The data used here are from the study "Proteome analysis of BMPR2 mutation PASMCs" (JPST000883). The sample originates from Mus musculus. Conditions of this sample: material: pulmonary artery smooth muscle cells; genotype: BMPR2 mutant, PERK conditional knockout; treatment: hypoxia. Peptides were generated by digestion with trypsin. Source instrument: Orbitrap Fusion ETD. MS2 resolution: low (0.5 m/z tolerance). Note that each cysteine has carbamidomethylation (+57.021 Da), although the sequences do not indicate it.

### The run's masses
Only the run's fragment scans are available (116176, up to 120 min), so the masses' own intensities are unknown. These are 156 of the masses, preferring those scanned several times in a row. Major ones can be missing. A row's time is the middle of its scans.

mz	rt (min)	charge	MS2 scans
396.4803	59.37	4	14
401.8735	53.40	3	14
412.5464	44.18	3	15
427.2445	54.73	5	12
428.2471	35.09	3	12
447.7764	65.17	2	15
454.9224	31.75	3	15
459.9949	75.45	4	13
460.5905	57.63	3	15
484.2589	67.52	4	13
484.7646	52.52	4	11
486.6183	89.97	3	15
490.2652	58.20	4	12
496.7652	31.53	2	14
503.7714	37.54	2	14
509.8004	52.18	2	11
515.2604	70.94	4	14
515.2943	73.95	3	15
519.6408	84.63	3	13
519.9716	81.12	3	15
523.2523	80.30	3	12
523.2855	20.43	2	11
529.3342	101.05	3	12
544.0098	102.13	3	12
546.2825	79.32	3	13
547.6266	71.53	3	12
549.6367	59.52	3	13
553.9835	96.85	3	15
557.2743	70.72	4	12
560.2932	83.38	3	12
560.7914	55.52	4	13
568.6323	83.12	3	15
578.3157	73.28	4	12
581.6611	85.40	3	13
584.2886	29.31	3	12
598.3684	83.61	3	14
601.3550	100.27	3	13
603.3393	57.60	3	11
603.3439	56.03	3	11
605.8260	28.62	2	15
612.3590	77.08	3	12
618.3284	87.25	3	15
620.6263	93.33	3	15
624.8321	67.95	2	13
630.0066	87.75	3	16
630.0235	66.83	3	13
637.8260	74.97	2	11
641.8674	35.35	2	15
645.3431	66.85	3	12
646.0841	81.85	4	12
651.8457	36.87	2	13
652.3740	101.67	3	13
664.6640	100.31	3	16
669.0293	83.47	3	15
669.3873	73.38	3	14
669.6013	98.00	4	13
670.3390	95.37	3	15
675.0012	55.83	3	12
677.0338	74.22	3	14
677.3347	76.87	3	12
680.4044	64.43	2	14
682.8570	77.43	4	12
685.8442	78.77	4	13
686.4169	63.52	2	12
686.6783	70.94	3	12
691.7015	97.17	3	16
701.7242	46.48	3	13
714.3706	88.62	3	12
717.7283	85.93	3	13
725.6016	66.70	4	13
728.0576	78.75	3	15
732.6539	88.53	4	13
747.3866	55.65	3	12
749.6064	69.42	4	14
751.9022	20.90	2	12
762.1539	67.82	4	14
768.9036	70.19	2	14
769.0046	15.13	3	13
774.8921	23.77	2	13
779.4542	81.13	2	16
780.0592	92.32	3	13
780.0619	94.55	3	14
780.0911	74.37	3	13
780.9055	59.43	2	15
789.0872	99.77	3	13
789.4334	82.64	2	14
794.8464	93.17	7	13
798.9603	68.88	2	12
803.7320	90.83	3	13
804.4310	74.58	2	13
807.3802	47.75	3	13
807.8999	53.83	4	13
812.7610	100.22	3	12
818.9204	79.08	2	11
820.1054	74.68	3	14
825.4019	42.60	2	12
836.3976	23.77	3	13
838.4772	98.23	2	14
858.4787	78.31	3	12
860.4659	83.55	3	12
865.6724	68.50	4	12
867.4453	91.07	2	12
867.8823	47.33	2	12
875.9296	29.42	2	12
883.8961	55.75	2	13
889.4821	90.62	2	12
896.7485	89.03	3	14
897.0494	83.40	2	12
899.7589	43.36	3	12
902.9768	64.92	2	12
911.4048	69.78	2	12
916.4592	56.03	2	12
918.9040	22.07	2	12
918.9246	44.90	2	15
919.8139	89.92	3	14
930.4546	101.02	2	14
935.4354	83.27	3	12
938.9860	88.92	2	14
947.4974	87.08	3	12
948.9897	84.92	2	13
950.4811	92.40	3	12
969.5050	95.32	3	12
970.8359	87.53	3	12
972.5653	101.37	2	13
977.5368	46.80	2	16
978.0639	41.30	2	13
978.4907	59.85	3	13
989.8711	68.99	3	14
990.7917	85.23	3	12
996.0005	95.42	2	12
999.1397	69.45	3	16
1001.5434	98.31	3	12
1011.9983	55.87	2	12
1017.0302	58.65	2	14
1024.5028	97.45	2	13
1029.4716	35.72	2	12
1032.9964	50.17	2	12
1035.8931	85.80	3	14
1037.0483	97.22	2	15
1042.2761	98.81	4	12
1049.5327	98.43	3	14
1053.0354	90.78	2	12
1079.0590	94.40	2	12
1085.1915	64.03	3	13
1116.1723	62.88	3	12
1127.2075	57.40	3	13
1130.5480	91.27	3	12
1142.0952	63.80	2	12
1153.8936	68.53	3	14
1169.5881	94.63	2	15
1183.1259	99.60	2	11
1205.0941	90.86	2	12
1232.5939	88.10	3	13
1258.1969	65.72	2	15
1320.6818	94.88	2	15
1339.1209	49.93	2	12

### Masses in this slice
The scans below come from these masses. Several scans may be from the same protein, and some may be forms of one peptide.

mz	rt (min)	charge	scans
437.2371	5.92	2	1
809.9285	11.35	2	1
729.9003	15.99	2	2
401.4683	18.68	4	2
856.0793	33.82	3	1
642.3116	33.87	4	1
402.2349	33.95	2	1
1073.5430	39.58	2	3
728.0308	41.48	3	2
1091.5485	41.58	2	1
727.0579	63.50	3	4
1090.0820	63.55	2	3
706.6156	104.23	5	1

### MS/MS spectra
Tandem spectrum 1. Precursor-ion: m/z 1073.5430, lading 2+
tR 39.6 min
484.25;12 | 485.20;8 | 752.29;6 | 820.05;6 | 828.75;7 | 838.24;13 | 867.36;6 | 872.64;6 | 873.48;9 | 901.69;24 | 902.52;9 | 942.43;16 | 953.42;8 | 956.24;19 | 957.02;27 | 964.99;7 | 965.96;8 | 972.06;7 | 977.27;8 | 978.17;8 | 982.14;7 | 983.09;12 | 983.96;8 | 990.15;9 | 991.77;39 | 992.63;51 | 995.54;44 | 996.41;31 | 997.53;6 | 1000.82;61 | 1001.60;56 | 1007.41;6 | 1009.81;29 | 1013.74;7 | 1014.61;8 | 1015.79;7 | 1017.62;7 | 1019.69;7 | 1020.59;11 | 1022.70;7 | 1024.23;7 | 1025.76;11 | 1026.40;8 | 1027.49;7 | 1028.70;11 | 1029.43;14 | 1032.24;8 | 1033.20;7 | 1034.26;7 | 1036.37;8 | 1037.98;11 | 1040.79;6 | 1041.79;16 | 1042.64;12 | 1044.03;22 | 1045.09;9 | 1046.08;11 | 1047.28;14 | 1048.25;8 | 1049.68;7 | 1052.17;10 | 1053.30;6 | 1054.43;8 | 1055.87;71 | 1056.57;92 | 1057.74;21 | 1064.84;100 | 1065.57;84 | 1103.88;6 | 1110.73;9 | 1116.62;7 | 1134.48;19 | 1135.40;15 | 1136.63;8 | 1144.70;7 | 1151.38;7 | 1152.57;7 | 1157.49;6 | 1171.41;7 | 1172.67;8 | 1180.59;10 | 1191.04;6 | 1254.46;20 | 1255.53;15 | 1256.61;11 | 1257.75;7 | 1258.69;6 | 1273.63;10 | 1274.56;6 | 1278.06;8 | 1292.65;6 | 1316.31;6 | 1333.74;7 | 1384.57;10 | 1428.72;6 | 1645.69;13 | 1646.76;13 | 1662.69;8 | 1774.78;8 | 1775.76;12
Marked peaks: 484.25 -> y4+, 995.54 -> y8+, 1110.73 -> y9+ +D, 1273.63 -> y10+ +Y, 901.69 -> y15++, 965.96 -> y16++ +E, 1009.81 -> y17++ +S, 873.48 -> b8+, 1036.37 -> b9+ +Y, 1151.38 -> b10+ +D, 1662.69 -> b14+, 1134.48 -> b10-NH3+, 1645.69 -> b14-NH3+, 1774.78 -> b15-NH3+, 1000.82 -> b17++ or y17-H2O++, 1064.84 -> parent-H2O++, 996.41 -> y8+ M+1, 1135.40 -> b10-NH3+ M+1, 1274.56 -> y10+ M+1, 1646.76 -> b14-NH3+ M+1
Peptide: QSEGLTKEYDRLLEEHAK
Estimated confidence: very strong
From: B-cell receptor-associated protein 31 (Bcap31, Q61335)

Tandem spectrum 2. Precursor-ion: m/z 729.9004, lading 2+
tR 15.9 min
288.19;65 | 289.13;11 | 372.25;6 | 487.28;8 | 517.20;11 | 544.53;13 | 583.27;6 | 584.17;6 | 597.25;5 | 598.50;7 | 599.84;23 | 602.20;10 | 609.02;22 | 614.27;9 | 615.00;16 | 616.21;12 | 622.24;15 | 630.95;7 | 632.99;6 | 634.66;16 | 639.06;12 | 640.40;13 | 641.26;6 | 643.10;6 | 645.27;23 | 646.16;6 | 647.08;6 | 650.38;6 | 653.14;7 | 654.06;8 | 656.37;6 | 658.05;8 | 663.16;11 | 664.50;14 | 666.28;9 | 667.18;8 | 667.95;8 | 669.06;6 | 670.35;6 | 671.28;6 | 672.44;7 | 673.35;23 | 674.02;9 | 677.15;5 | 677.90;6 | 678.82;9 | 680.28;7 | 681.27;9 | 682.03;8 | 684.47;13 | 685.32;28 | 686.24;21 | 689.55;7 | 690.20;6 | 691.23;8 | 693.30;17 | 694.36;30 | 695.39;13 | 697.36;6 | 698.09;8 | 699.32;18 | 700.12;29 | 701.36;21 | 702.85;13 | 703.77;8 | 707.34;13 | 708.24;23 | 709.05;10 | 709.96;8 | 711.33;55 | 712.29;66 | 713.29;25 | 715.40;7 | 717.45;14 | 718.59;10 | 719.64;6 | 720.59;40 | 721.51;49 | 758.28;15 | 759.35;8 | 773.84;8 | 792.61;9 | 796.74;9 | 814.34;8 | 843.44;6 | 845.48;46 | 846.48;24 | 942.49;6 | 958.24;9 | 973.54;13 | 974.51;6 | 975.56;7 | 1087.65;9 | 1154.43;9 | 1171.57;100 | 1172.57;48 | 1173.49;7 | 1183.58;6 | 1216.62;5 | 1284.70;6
Marked peaks: 288.19 -> y2+ +LR, 517.20 -> y4+ +ND, 645.27 -> y5+ +K, 845.48 -> y7+ +SL, 973.54 -> y8+ +K, 487.28 -> y8++, 1087.65 -> y9+ +N, 544.53 -> y9++, 1216.62 -> y10+ +E, 609.02 -> y10++, 372.25 -> b3+ +LEE, 614.27 -> b5+ +NK, 814.34 -> b7+ +SL, 942.49 -> b8+ +K, 1171.57 -> b10+ +ND, 1284.70 -> b11+ +L, 597.25 -> b5-NH3+, 673.35 -> y11++ or a6+, 720.59 -> parent-H2O++, 646.16 -> y5+ M+1, 846.48 -> y7+ M+1, 974.51 -> y8+ M+1, 1172.57 -> b10+ M+1
Peptide: LEENKSLKNDLR
Estimated confidence: very strong
From: B-cell receptor-associated protein 31 (Bcap31, Q61335)

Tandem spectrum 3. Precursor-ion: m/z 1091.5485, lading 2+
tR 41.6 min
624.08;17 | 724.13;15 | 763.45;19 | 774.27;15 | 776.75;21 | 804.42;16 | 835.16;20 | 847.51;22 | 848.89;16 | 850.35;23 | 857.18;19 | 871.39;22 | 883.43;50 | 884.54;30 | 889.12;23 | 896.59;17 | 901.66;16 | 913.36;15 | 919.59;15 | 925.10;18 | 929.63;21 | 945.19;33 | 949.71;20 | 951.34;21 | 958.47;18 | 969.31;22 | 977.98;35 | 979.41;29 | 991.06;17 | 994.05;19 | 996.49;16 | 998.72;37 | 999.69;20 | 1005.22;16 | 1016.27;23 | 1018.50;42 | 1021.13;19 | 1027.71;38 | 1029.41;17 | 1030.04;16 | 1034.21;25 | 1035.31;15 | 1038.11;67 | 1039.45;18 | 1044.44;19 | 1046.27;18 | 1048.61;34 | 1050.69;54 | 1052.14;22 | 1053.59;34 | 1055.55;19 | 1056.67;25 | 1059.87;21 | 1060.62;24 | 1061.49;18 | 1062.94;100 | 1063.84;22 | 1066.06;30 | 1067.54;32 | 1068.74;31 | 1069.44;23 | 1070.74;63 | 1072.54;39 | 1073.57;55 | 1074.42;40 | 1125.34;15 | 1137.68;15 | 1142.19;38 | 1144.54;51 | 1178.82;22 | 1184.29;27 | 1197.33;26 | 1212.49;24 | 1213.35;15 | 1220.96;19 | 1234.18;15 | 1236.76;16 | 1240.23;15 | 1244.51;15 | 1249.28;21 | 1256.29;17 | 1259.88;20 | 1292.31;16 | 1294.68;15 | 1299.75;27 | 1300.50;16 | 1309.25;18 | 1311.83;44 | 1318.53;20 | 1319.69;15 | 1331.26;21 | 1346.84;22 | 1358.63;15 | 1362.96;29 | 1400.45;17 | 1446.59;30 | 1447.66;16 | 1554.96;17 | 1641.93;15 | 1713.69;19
Marked peaks: 883.43 -> y7+, 998.72 -> y8+ +D, 1311.83 -> y11+ +VDV, 1554.96 -> y13+ +GW, 857.18 -> y15++ +SA, 871.39 -> b9+, 1299.75 -> b13+, 1067.54 -> b11-H2O+, 884.54 -> y7+ M+1, 999.69 -> y8+ M+1
Peptide: SPVADSAGWVDVDKETLQHK
Estimated confidence: strong
From: Sulfide:quinone oxidoreductase, mitochondrial (Sqor, Q9R112)

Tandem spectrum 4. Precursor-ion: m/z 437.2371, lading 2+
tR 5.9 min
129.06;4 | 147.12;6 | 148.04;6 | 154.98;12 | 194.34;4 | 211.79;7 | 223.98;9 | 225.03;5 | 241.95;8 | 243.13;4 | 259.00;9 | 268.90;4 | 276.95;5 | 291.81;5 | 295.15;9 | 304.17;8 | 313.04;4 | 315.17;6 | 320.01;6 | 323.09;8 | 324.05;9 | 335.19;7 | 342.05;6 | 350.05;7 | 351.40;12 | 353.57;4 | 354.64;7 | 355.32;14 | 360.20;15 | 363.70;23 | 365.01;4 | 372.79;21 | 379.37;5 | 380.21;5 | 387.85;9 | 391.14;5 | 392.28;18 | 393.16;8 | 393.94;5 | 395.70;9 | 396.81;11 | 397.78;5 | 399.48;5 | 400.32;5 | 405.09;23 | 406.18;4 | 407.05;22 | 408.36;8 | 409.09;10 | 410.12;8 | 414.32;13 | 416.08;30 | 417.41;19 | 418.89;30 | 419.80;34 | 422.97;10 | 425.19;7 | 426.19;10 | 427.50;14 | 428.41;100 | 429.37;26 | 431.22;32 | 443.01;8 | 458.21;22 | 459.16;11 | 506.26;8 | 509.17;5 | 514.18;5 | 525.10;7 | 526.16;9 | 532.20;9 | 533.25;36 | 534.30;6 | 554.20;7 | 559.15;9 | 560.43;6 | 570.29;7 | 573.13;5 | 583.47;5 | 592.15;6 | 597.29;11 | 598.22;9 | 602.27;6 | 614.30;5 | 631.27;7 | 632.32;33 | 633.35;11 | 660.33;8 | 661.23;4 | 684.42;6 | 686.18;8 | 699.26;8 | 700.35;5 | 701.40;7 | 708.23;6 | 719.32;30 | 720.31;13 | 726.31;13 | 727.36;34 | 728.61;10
Marked peaks: 148.04 -> y1+ +E, 276.95 -> y2+ +E, 405.09 -> y3+ +K, 533.25 -> y4+ +K, 632.32 -> y5+ +V, 719.32 -> y6+ +S, 360.20 -> y6++, 154.98 -> b2+ +GP, 241.95 -> b3+ +S, 597.29 -> b6+ +VKK, 726.31 -> b7+ +E, 259.00 -> y2-H2O+, 614.30 -> y5-H2O+, 701.40 -> y6-H2O+, 223.98 -> b3-H2O+, 323.09 -> b4-H2O+, 708.23 -> b7-H2O+, 428.41 -> parent-H2O++, 406.18 -> y3+ M+1, 534.30 -> y4+ M+1, 633.35 -> y5+ M+1, 720.31 -> y6+ M+1
Peptide: GPSVKKEE
Estimated confidence: very strong
From: B-cell receptor-associated protein 31 (Bcap31, Q61335)

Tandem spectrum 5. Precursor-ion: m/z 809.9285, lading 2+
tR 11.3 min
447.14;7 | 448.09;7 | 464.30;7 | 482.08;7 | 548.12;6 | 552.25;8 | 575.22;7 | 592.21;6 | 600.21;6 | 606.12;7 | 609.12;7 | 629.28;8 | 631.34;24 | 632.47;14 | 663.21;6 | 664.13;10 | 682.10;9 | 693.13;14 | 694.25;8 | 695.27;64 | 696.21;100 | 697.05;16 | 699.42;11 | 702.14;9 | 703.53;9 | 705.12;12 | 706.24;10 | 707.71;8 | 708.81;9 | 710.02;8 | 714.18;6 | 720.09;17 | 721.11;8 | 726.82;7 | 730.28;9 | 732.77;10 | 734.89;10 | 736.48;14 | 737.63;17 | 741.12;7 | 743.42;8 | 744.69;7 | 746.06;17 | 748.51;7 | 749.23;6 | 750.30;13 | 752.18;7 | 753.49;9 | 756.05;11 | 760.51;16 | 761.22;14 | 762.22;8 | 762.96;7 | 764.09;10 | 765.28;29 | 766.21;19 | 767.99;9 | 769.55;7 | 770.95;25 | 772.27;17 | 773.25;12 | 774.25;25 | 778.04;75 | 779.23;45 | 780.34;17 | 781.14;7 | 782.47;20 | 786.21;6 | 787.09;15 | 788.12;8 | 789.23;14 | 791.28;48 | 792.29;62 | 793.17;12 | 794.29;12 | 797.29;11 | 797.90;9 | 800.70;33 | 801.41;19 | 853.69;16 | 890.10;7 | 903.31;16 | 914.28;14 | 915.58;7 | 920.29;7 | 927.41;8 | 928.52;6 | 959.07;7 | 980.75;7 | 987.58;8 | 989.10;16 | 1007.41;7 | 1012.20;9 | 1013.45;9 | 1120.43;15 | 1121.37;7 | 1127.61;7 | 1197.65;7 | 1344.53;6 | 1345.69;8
Marked peaks: 1120.43 -> y10+, 746.06 -> y13++ +LEK, 699.42 -> b6+, 1197.65 -> b11+, 1344.53 -> b12+ +M[Oxidation], 800.70 -> parent-H2O++, 1121.37 -> y10+ M+1
Peptide: KLEKAENEALAM[Oxidation]QK
Estimated confidence: strong
From: B-cell receptor-associated protein 31 (Bcap31, Q61335)

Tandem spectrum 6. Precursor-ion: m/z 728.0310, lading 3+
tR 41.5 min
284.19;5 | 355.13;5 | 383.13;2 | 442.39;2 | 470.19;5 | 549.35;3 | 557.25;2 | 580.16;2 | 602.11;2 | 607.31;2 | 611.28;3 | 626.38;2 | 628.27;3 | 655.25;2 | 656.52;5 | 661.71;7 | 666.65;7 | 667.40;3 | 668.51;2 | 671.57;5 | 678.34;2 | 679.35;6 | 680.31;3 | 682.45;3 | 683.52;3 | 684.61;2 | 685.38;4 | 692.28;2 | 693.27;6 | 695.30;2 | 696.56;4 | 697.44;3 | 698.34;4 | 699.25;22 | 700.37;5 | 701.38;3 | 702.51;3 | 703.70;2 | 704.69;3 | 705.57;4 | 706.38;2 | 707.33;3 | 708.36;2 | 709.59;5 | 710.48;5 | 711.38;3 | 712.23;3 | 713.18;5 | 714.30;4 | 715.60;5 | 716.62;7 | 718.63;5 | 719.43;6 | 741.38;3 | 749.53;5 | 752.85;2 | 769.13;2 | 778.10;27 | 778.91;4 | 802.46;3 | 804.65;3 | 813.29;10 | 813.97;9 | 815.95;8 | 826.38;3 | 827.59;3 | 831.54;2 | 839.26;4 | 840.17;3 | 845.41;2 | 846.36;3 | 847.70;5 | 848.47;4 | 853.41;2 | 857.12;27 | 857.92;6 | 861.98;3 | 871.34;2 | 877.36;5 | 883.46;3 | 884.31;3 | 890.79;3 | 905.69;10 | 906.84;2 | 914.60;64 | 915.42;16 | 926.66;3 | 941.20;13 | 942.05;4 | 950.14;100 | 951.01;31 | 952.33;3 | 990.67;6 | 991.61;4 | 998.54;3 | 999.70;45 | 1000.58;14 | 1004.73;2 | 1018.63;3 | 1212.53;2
Same neutral mass as scan 3, in a different charge state and at about the same time. Shared peaks include scan 3's b9+, y7+, y8+ and y15++.
Marked peaks: 626.38 -> y5+, 883.46 -> y7+ +KE, 998.54 -> y8+ +D, 1212.53 -> y10+ +DV, 778.10 -> y13++ +GWV, 813.29 -> y14++ +A, 857.12 -> y15++ +S, 914.60 -> y16++ +D, 999.70 -> y18++ +VA, 699.25 -> y19+++ +P, 355.13 -> b4+, 470.19 -> b5+ +D, 557.25 -> b6+ +S, 628.27 -> b7+ +A, 685.38 -> b8+ +G, 871.34 -> b9+ +W, 905.69 -> y16-H2O++, 941.20 -> b18-H2O++ or y17-H2O++, 950.14 -> y17++ or b18++
Peptide: SPVADSAGWVDVDKETLQHK
Estimated confidence: very strong
From: Sulfide:quinone oxidoreductase, mitochondrial (Sqor, Q9R112)

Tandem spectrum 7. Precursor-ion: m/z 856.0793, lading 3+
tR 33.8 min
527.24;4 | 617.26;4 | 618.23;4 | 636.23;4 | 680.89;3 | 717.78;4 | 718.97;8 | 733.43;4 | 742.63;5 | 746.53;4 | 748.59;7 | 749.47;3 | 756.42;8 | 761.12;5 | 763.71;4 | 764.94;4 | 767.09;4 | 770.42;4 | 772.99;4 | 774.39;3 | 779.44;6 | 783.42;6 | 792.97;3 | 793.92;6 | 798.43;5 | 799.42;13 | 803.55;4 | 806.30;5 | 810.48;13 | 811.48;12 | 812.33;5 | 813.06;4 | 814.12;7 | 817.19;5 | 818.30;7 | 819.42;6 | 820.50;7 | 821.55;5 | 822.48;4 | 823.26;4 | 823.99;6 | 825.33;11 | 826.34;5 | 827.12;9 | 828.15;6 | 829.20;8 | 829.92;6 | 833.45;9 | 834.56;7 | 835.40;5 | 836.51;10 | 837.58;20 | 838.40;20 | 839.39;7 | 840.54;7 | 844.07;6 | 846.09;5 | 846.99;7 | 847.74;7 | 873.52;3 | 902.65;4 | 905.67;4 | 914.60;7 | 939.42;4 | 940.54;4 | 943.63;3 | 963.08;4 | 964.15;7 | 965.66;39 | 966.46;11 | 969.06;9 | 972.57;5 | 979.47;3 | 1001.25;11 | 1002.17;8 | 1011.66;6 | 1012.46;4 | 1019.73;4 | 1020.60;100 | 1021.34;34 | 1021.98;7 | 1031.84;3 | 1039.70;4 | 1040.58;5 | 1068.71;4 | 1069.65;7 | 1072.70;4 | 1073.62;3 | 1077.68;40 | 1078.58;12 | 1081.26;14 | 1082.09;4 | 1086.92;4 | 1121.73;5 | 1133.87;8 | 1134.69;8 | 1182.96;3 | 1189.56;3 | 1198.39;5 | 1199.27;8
Marked peaks: 939.42 -> y8+, 1020.60 -> y17++, 1077.68 -> y18++ +N, 718.97 -> y18+++, 799.42 -> y20+++ +EL, 527.24 -> b5+
Peptide: VAELNPDENCIRTDSGKEISYR
Estimated confidence: strong
From: Sulfide:quinone oxidoreductase, mitochondrial (Sqor, Q9R112)

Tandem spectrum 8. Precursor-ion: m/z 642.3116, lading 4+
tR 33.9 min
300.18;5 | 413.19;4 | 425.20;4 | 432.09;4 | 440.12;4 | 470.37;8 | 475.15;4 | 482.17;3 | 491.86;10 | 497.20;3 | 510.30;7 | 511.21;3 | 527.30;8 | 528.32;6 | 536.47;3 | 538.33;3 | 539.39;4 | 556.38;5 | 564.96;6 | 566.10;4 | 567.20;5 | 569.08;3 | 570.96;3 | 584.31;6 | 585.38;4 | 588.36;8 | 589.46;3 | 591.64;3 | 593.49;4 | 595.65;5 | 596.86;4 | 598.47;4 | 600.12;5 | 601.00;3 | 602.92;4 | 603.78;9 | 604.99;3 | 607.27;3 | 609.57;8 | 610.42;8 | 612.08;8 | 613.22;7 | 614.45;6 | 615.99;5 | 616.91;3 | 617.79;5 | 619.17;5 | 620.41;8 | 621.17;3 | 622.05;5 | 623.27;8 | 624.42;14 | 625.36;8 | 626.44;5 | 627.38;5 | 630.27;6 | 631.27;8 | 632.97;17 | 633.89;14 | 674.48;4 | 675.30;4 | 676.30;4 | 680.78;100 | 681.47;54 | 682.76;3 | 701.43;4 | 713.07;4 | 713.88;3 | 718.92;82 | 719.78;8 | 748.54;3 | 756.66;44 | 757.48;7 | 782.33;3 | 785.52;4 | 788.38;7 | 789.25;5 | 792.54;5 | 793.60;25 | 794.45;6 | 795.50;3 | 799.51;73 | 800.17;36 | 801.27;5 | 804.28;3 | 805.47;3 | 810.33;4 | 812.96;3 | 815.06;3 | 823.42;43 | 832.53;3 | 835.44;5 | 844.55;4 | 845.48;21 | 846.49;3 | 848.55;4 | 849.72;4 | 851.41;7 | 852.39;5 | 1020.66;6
Same neutral mass as scan 7, at another charge and at about the same time. The peaks in common include that scan's b5+, y18+++ and y20+++.
Marked peaks: 425.20 -> y3+ +SYR, 538.33 -> y4+ +I, 680.78 -> y17+++, 718.92 -> y18+++ +N, 799.51 -> y20+++ +EL, 823.42 -> y21+++ +A, 300.18 -> b3+ +VAE, 413.19 -> b4+ +L, 527.30 -> b5+ +N, 624.42 -> b6+ +P, 491.86 -> b9++ +DEN, 756.66 -> y19+++ or b13++
Peptide: VAELNPDENCIRTDSGKEISYR
Estimated confidence: very strong
From: Sulfide:quinone oxidoreductase, mitochondrial (Sqor, Q9R112)

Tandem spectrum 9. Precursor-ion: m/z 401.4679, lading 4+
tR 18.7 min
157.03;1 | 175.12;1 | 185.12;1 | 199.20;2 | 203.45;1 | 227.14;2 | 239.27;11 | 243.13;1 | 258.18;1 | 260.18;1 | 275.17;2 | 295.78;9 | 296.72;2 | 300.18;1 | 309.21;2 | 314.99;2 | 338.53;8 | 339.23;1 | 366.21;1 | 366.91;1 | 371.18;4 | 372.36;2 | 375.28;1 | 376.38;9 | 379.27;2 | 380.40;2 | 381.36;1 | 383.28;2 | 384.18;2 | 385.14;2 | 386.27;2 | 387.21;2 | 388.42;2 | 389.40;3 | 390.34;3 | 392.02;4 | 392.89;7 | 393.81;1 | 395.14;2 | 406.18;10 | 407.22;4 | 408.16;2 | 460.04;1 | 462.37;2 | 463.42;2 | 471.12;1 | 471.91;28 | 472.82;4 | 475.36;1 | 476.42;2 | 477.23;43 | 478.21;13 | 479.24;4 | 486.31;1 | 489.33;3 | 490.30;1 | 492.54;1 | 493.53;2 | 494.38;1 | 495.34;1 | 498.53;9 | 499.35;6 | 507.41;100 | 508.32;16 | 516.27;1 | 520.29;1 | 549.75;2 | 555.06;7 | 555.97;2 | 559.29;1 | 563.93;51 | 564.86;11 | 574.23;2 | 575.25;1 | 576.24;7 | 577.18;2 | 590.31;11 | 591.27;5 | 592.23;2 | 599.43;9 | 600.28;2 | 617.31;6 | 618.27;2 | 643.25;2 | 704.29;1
Marked peaks: 406.18 -> y3+ +MQK, 477.23 -> y4+ +A, 239.27 -> y4++, 590.31 -> y5+ +L, 295.78 -> y5++, 371.18 -> b3+ +KLE, 471.91 -> b8++, 507.41 -> b9++ +A, 338.53 -> b9+++, 563.93 -> b10++ +L, 376.38 -> b10+++, 599.43 -> b11++ +A, 498.53 -> b9-H2O++, 478.21 -> y4+ M+1, 591.27 -> y5+ M+1
Peptide: KLEKAENEALAMQK
Estimated confidence: very strong
From: B-cell receptor-associated protein 31 (Bcap31, Q61335)

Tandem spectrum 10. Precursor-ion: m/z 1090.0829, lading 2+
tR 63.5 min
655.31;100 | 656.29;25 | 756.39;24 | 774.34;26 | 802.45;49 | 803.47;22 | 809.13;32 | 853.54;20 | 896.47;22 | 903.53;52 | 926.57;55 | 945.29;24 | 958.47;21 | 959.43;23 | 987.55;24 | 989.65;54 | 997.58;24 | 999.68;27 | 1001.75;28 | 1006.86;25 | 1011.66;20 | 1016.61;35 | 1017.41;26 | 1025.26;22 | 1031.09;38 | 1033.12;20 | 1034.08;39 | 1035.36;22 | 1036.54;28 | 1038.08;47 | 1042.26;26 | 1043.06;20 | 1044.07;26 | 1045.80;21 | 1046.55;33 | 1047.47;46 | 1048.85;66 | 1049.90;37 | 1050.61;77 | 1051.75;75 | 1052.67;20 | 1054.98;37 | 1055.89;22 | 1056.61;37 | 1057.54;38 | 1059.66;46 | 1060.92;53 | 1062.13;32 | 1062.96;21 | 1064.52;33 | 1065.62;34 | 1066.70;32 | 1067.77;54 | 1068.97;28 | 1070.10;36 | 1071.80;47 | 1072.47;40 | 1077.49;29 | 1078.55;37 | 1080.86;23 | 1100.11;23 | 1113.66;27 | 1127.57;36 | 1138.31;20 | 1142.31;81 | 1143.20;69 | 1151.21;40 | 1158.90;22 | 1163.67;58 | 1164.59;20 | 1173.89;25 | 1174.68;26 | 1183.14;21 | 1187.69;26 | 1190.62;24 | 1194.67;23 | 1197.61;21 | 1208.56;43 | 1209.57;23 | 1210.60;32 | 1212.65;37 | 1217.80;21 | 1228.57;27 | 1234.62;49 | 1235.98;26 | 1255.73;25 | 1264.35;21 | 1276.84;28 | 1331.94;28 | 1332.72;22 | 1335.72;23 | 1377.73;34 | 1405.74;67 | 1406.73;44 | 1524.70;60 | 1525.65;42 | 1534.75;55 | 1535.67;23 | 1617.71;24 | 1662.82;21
Marked peaks: 655.31 -> y6+, 802.45 -> y7+ +F, 903.53 -> y8+ +T, 1050.61 -> y9+ +F, 1163.67 -> y10+ +L, 1234.62 -> y11+ +A, 1405.74 -> y13+ +GN, 1534.75 -> y14+ +E, 1662.82 -> y15+ +K, 774.34 -> b7+, 1016.61 -> b10+ +GNA, 1377.73 -> b13+ +LFT, 1524.70 -> b14+ +F, 756.39 -> b7-H2O+, 656.29 -> y6+ M+1, 1164.59 -> y10+ M+1, 1406.73 -> y13+ M+1, 1525.65 -> b14+ M+1, 1535.67 -> y14+ M+1
Peptide: ALQGFKEGNALFTFPNTPVK
Estimated confidence: very strong
From: Sulfide:quinone oxidoreductase, mitochondrial (Sqor, Q9R112)

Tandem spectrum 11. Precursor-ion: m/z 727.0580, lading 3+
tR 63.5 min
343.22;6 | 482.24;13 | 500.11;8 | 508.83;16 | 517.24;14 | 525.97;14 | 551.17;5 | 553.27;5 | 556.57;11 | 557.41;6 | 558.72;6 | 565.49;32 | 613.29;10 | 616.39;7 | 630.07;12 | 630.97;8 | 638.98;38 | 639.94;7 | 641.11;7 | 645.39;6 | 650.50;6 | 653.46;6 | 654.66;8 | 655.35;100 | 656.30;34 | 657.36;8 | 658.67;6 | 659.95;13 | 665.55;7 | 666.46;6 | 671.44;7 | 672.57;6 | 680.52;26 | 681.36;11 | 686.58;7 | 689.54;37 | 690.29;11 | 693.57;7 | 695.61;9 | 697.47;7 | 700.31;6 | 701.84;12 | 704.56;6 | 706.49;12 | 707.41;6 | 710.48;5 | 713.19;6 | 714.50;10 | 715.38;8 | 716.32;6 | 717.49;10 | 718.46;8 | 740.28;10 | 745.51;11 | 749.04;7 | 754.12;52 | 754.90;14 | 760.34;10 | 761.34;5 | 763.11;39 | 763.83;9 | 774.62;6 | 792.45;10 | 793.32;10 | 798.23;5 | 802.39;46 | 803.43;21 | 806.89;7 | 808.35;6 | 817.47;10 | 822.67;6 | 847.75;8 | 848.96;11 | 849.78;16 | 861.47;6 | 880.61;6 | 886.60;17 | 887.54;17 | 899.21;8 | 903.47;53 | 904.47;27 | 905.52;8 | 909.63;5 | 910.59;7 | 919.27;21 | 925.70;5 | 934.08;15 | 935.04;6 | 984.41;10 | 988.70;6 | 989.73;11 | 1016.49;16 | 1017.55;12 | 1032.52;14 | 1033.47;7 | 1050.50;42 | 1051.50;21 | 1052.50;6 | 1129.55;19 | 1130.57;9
The same neutral mass as scan 10, in a different charge state and at about the same time. Shared peaks include scan 10's b10+, y6+, y7+, y8+ and y9+.
Marked peaks: 343.22 -> y3+ +PVK, 655.35 -> y6+ +PNT, 802.39 -> y7+ +F, 903.47 -> y8+ +T, 1050.50 -> y9+ +F, 525.97 -> y9++, 934.08 -> y17++, 517.24 -> b5+, 645.39 -> b6+ +K, 1016.49 -> b10+, 508.83 -> b10++, 1129.55 -> b11+ +L, 565.49 -> b11++, 638.98 -> b12++ +F, 689.54 -> b13++ +T, 763.11 -> b14++ +F, 919.27 -> b17++ +PNT, 1032.52 -> y9-H2O+, 680.52 -> b13-H2O++, 656.30 -> y6+ M+1, 803.43 -> y7+ M+1, 904.47 -> y8+ M+1, 1017.55 -> b10+ M+1, 1051.50 -> y9+ M+1, 1130.57 -> b11+ M+1
Peptide: ALQGFKEGNALFTFPNTPVK
Estimated confidence: very strong
From: Sulfide:quinone oxidoreductase, mitochondrial (Sqor, Q9R112)

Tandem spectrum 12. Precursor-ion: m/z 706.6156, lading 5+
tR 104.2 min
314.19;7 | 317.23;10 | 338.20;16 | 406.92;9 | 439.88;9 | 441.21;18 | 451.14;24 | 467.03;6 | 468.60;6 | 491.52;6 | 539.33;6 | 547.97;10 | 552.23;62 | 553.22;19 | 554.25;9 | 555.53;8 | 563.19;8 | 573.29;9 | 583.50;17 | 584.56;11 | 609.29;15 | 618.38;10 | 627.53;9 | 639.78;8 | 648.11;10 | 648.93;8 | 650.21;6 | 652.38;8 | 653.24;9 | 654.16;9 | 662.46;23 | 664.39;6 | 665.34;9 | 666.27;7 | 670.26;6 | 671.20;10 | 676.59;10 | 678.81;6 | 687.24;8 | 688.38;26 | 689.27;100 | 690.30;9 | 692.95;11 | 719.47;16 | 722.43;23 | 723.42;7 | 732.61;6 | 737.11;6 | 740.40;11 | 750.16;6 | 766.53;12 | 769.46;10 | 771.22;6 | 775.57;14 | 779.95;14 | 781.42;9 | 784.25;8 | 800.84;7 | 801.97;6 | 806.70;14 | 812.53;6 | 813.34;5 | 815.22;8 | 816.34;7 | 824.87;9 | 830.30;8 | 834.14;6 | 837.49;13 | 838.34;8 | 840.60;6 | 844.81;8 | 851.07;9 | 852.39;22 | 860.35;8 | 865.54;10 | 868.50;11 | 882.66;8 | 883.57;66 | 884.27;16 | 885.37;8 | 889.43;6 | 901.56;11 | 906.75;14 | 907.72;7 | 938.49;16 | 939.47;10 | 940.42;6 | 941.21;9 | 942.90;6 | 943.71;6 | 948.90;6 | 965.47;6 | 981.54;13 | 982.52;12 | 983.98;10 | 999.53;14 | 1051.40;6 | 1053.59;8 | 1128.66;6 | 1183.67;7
Marked peaks: 338.20 -> y2+ +YR, 451.14 -> y3+ +L, 552.23 -> y4+ +T, 665.34 -> y5+ +I, 722.43 -> y6+ +G, 837.49 -> y7+ +D, 938.49 -> y8+ +T, 662.46 -> y12++, 775.57 -> y14++ +LI, 314.19 -> b3+ +SII, 609.29 -> b6+ +PVV, 740.40 -> b7+ +M, 868.50 -> b9+ +AG, 981.54 -> b10+ +I, 941.21 -> b19++, 553.22 -> y4+ M+1, 723.42 -> y6+ M+1, 838.34 -> y7+ M+1, 939.47 -> y8+ M+1
Peptide: SIIPVVMAGIIAIYGLVVAVLIANSLTDGITLYR
Estimated confidence: very strong
From: V-type proton ATPase 16 kDa proteolipid subunit c (Atp6v0c, P63082)

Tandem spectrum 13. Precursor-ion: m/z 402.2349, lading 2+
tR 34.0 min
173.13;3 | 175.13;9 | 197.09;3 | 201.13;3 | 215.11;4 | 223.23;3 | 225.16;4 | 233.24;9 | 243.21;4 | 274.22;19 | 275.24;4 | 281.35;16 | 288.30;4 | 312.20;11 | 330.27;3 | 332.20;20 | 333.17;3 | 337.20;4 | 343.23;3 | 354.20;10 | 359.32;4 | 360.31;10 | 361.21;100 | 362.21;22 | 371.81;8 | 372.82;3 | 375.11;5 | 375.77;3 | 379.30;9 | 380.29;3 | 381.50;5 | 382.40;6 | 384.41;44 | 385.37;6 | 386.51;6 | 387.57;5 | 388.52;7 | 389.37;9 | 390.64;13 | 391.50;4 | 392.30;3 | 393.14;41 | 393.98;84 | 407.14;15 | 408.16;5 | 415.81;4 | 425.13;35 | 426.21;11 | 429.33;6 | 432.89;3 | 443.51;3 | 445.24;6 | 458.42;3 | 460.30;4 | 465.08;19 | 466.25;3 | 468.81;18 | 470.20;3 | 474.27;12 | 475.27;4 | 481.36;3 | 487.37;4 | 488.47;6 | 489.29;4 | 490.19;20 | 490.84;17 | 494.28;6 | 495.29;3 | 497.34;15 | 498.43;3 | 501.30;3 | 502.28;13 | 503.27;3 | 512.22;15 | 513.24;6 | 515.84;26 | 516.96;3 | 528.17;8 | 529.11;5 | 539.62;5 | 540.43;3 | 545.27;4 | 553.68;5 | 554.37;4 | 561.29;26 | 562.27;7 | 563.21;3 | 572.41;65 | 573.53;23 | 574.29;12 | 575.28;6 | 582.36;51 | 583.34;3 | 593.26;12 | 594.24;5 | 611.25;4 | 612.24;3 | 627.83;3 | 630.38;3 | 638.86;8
Marked peaks: 175.13 -> y1+ +R, 274.22 -> y2+ +V, 361.21 -> y3+ +S, 474.27 -> y4+ +L, 561.29 -> y5+ +S, 281.35 -> y5++, 243.21 -> b2+ +EL, 225.16 -> b2-H2O+, 312.20 -> b3-H2O+, 425.13 -> b4-H2O+, 512.22 -> b5-H2O+, 215.11 -> a2+, 393.14 -> parent-H2O++, 362.21 -> y3+ M+1, 426.21 -> b4-H2O+ M+1, 475.27 -> y4+ M+1, 513.24 -> b5-H2O+ M+1, 562.27 -> y5+ M+1
Peptide: ELSLSVR
Estimated confidence: moderate
From: Sulfide:quinone oxidoreductase, mitochondrial (Sqor, Q9R112), if the peptide is right

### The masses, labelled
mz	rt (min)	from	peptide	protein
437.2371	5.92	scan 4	GPSVKKEE	Bcap31
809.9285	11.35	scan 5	KLEKAENEALAM[Oxidation]QK	Bcap31
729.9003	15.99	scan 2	LEENKSLKNDLR	Bcap31
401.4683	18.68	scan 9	KLEKAENEALAMQK	Bcap31
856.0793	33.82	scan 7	VAELNPDENCIRTDSGKEISYR	Sqor
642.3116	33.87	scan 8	VAELNPDENCIRTDSGKEISYR	Sqor
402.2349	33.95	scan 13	ELSLSVR (uncertain)	Sqor, if the peptide is right
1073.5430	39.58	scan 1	QSEGLTKEYDRLLEEHAK	Bcap31
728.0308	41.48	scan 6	SPVADSAGWVDVDKETLQHK	Sqor
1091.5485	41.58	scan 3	SPVADSAGWVDVDKETLQHK	Sqor
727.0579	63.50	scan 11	ALQGFKEGNALFTFPNTPVK	Sqor
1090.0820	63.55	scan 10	ALQGFKEGNALFTFPNTPVK	Sqor
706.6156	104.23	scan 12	SIIPVVMAGIIAIYGLVVAVLIANSLTDGITLYR	Atp6v0c

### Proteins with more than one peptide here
- Scans 1, 2, 4, 5 and 9: 4 peptides of B-cell receptor-associated protein 31 (Bcap31, Q61335). These scans cover residues 177-188, 200-231 and 238-245 of its 245 residues.
- Scans 3, 6, 7, 8, 10 and 11: 3 peptides of Sulfide:quinone oxidoreductase, mitochondrial (Sqor, Q9R112). These scans cover residues 118-139, 181-200 and 307-326 of its 450 residues. Scan 13 may belong here too.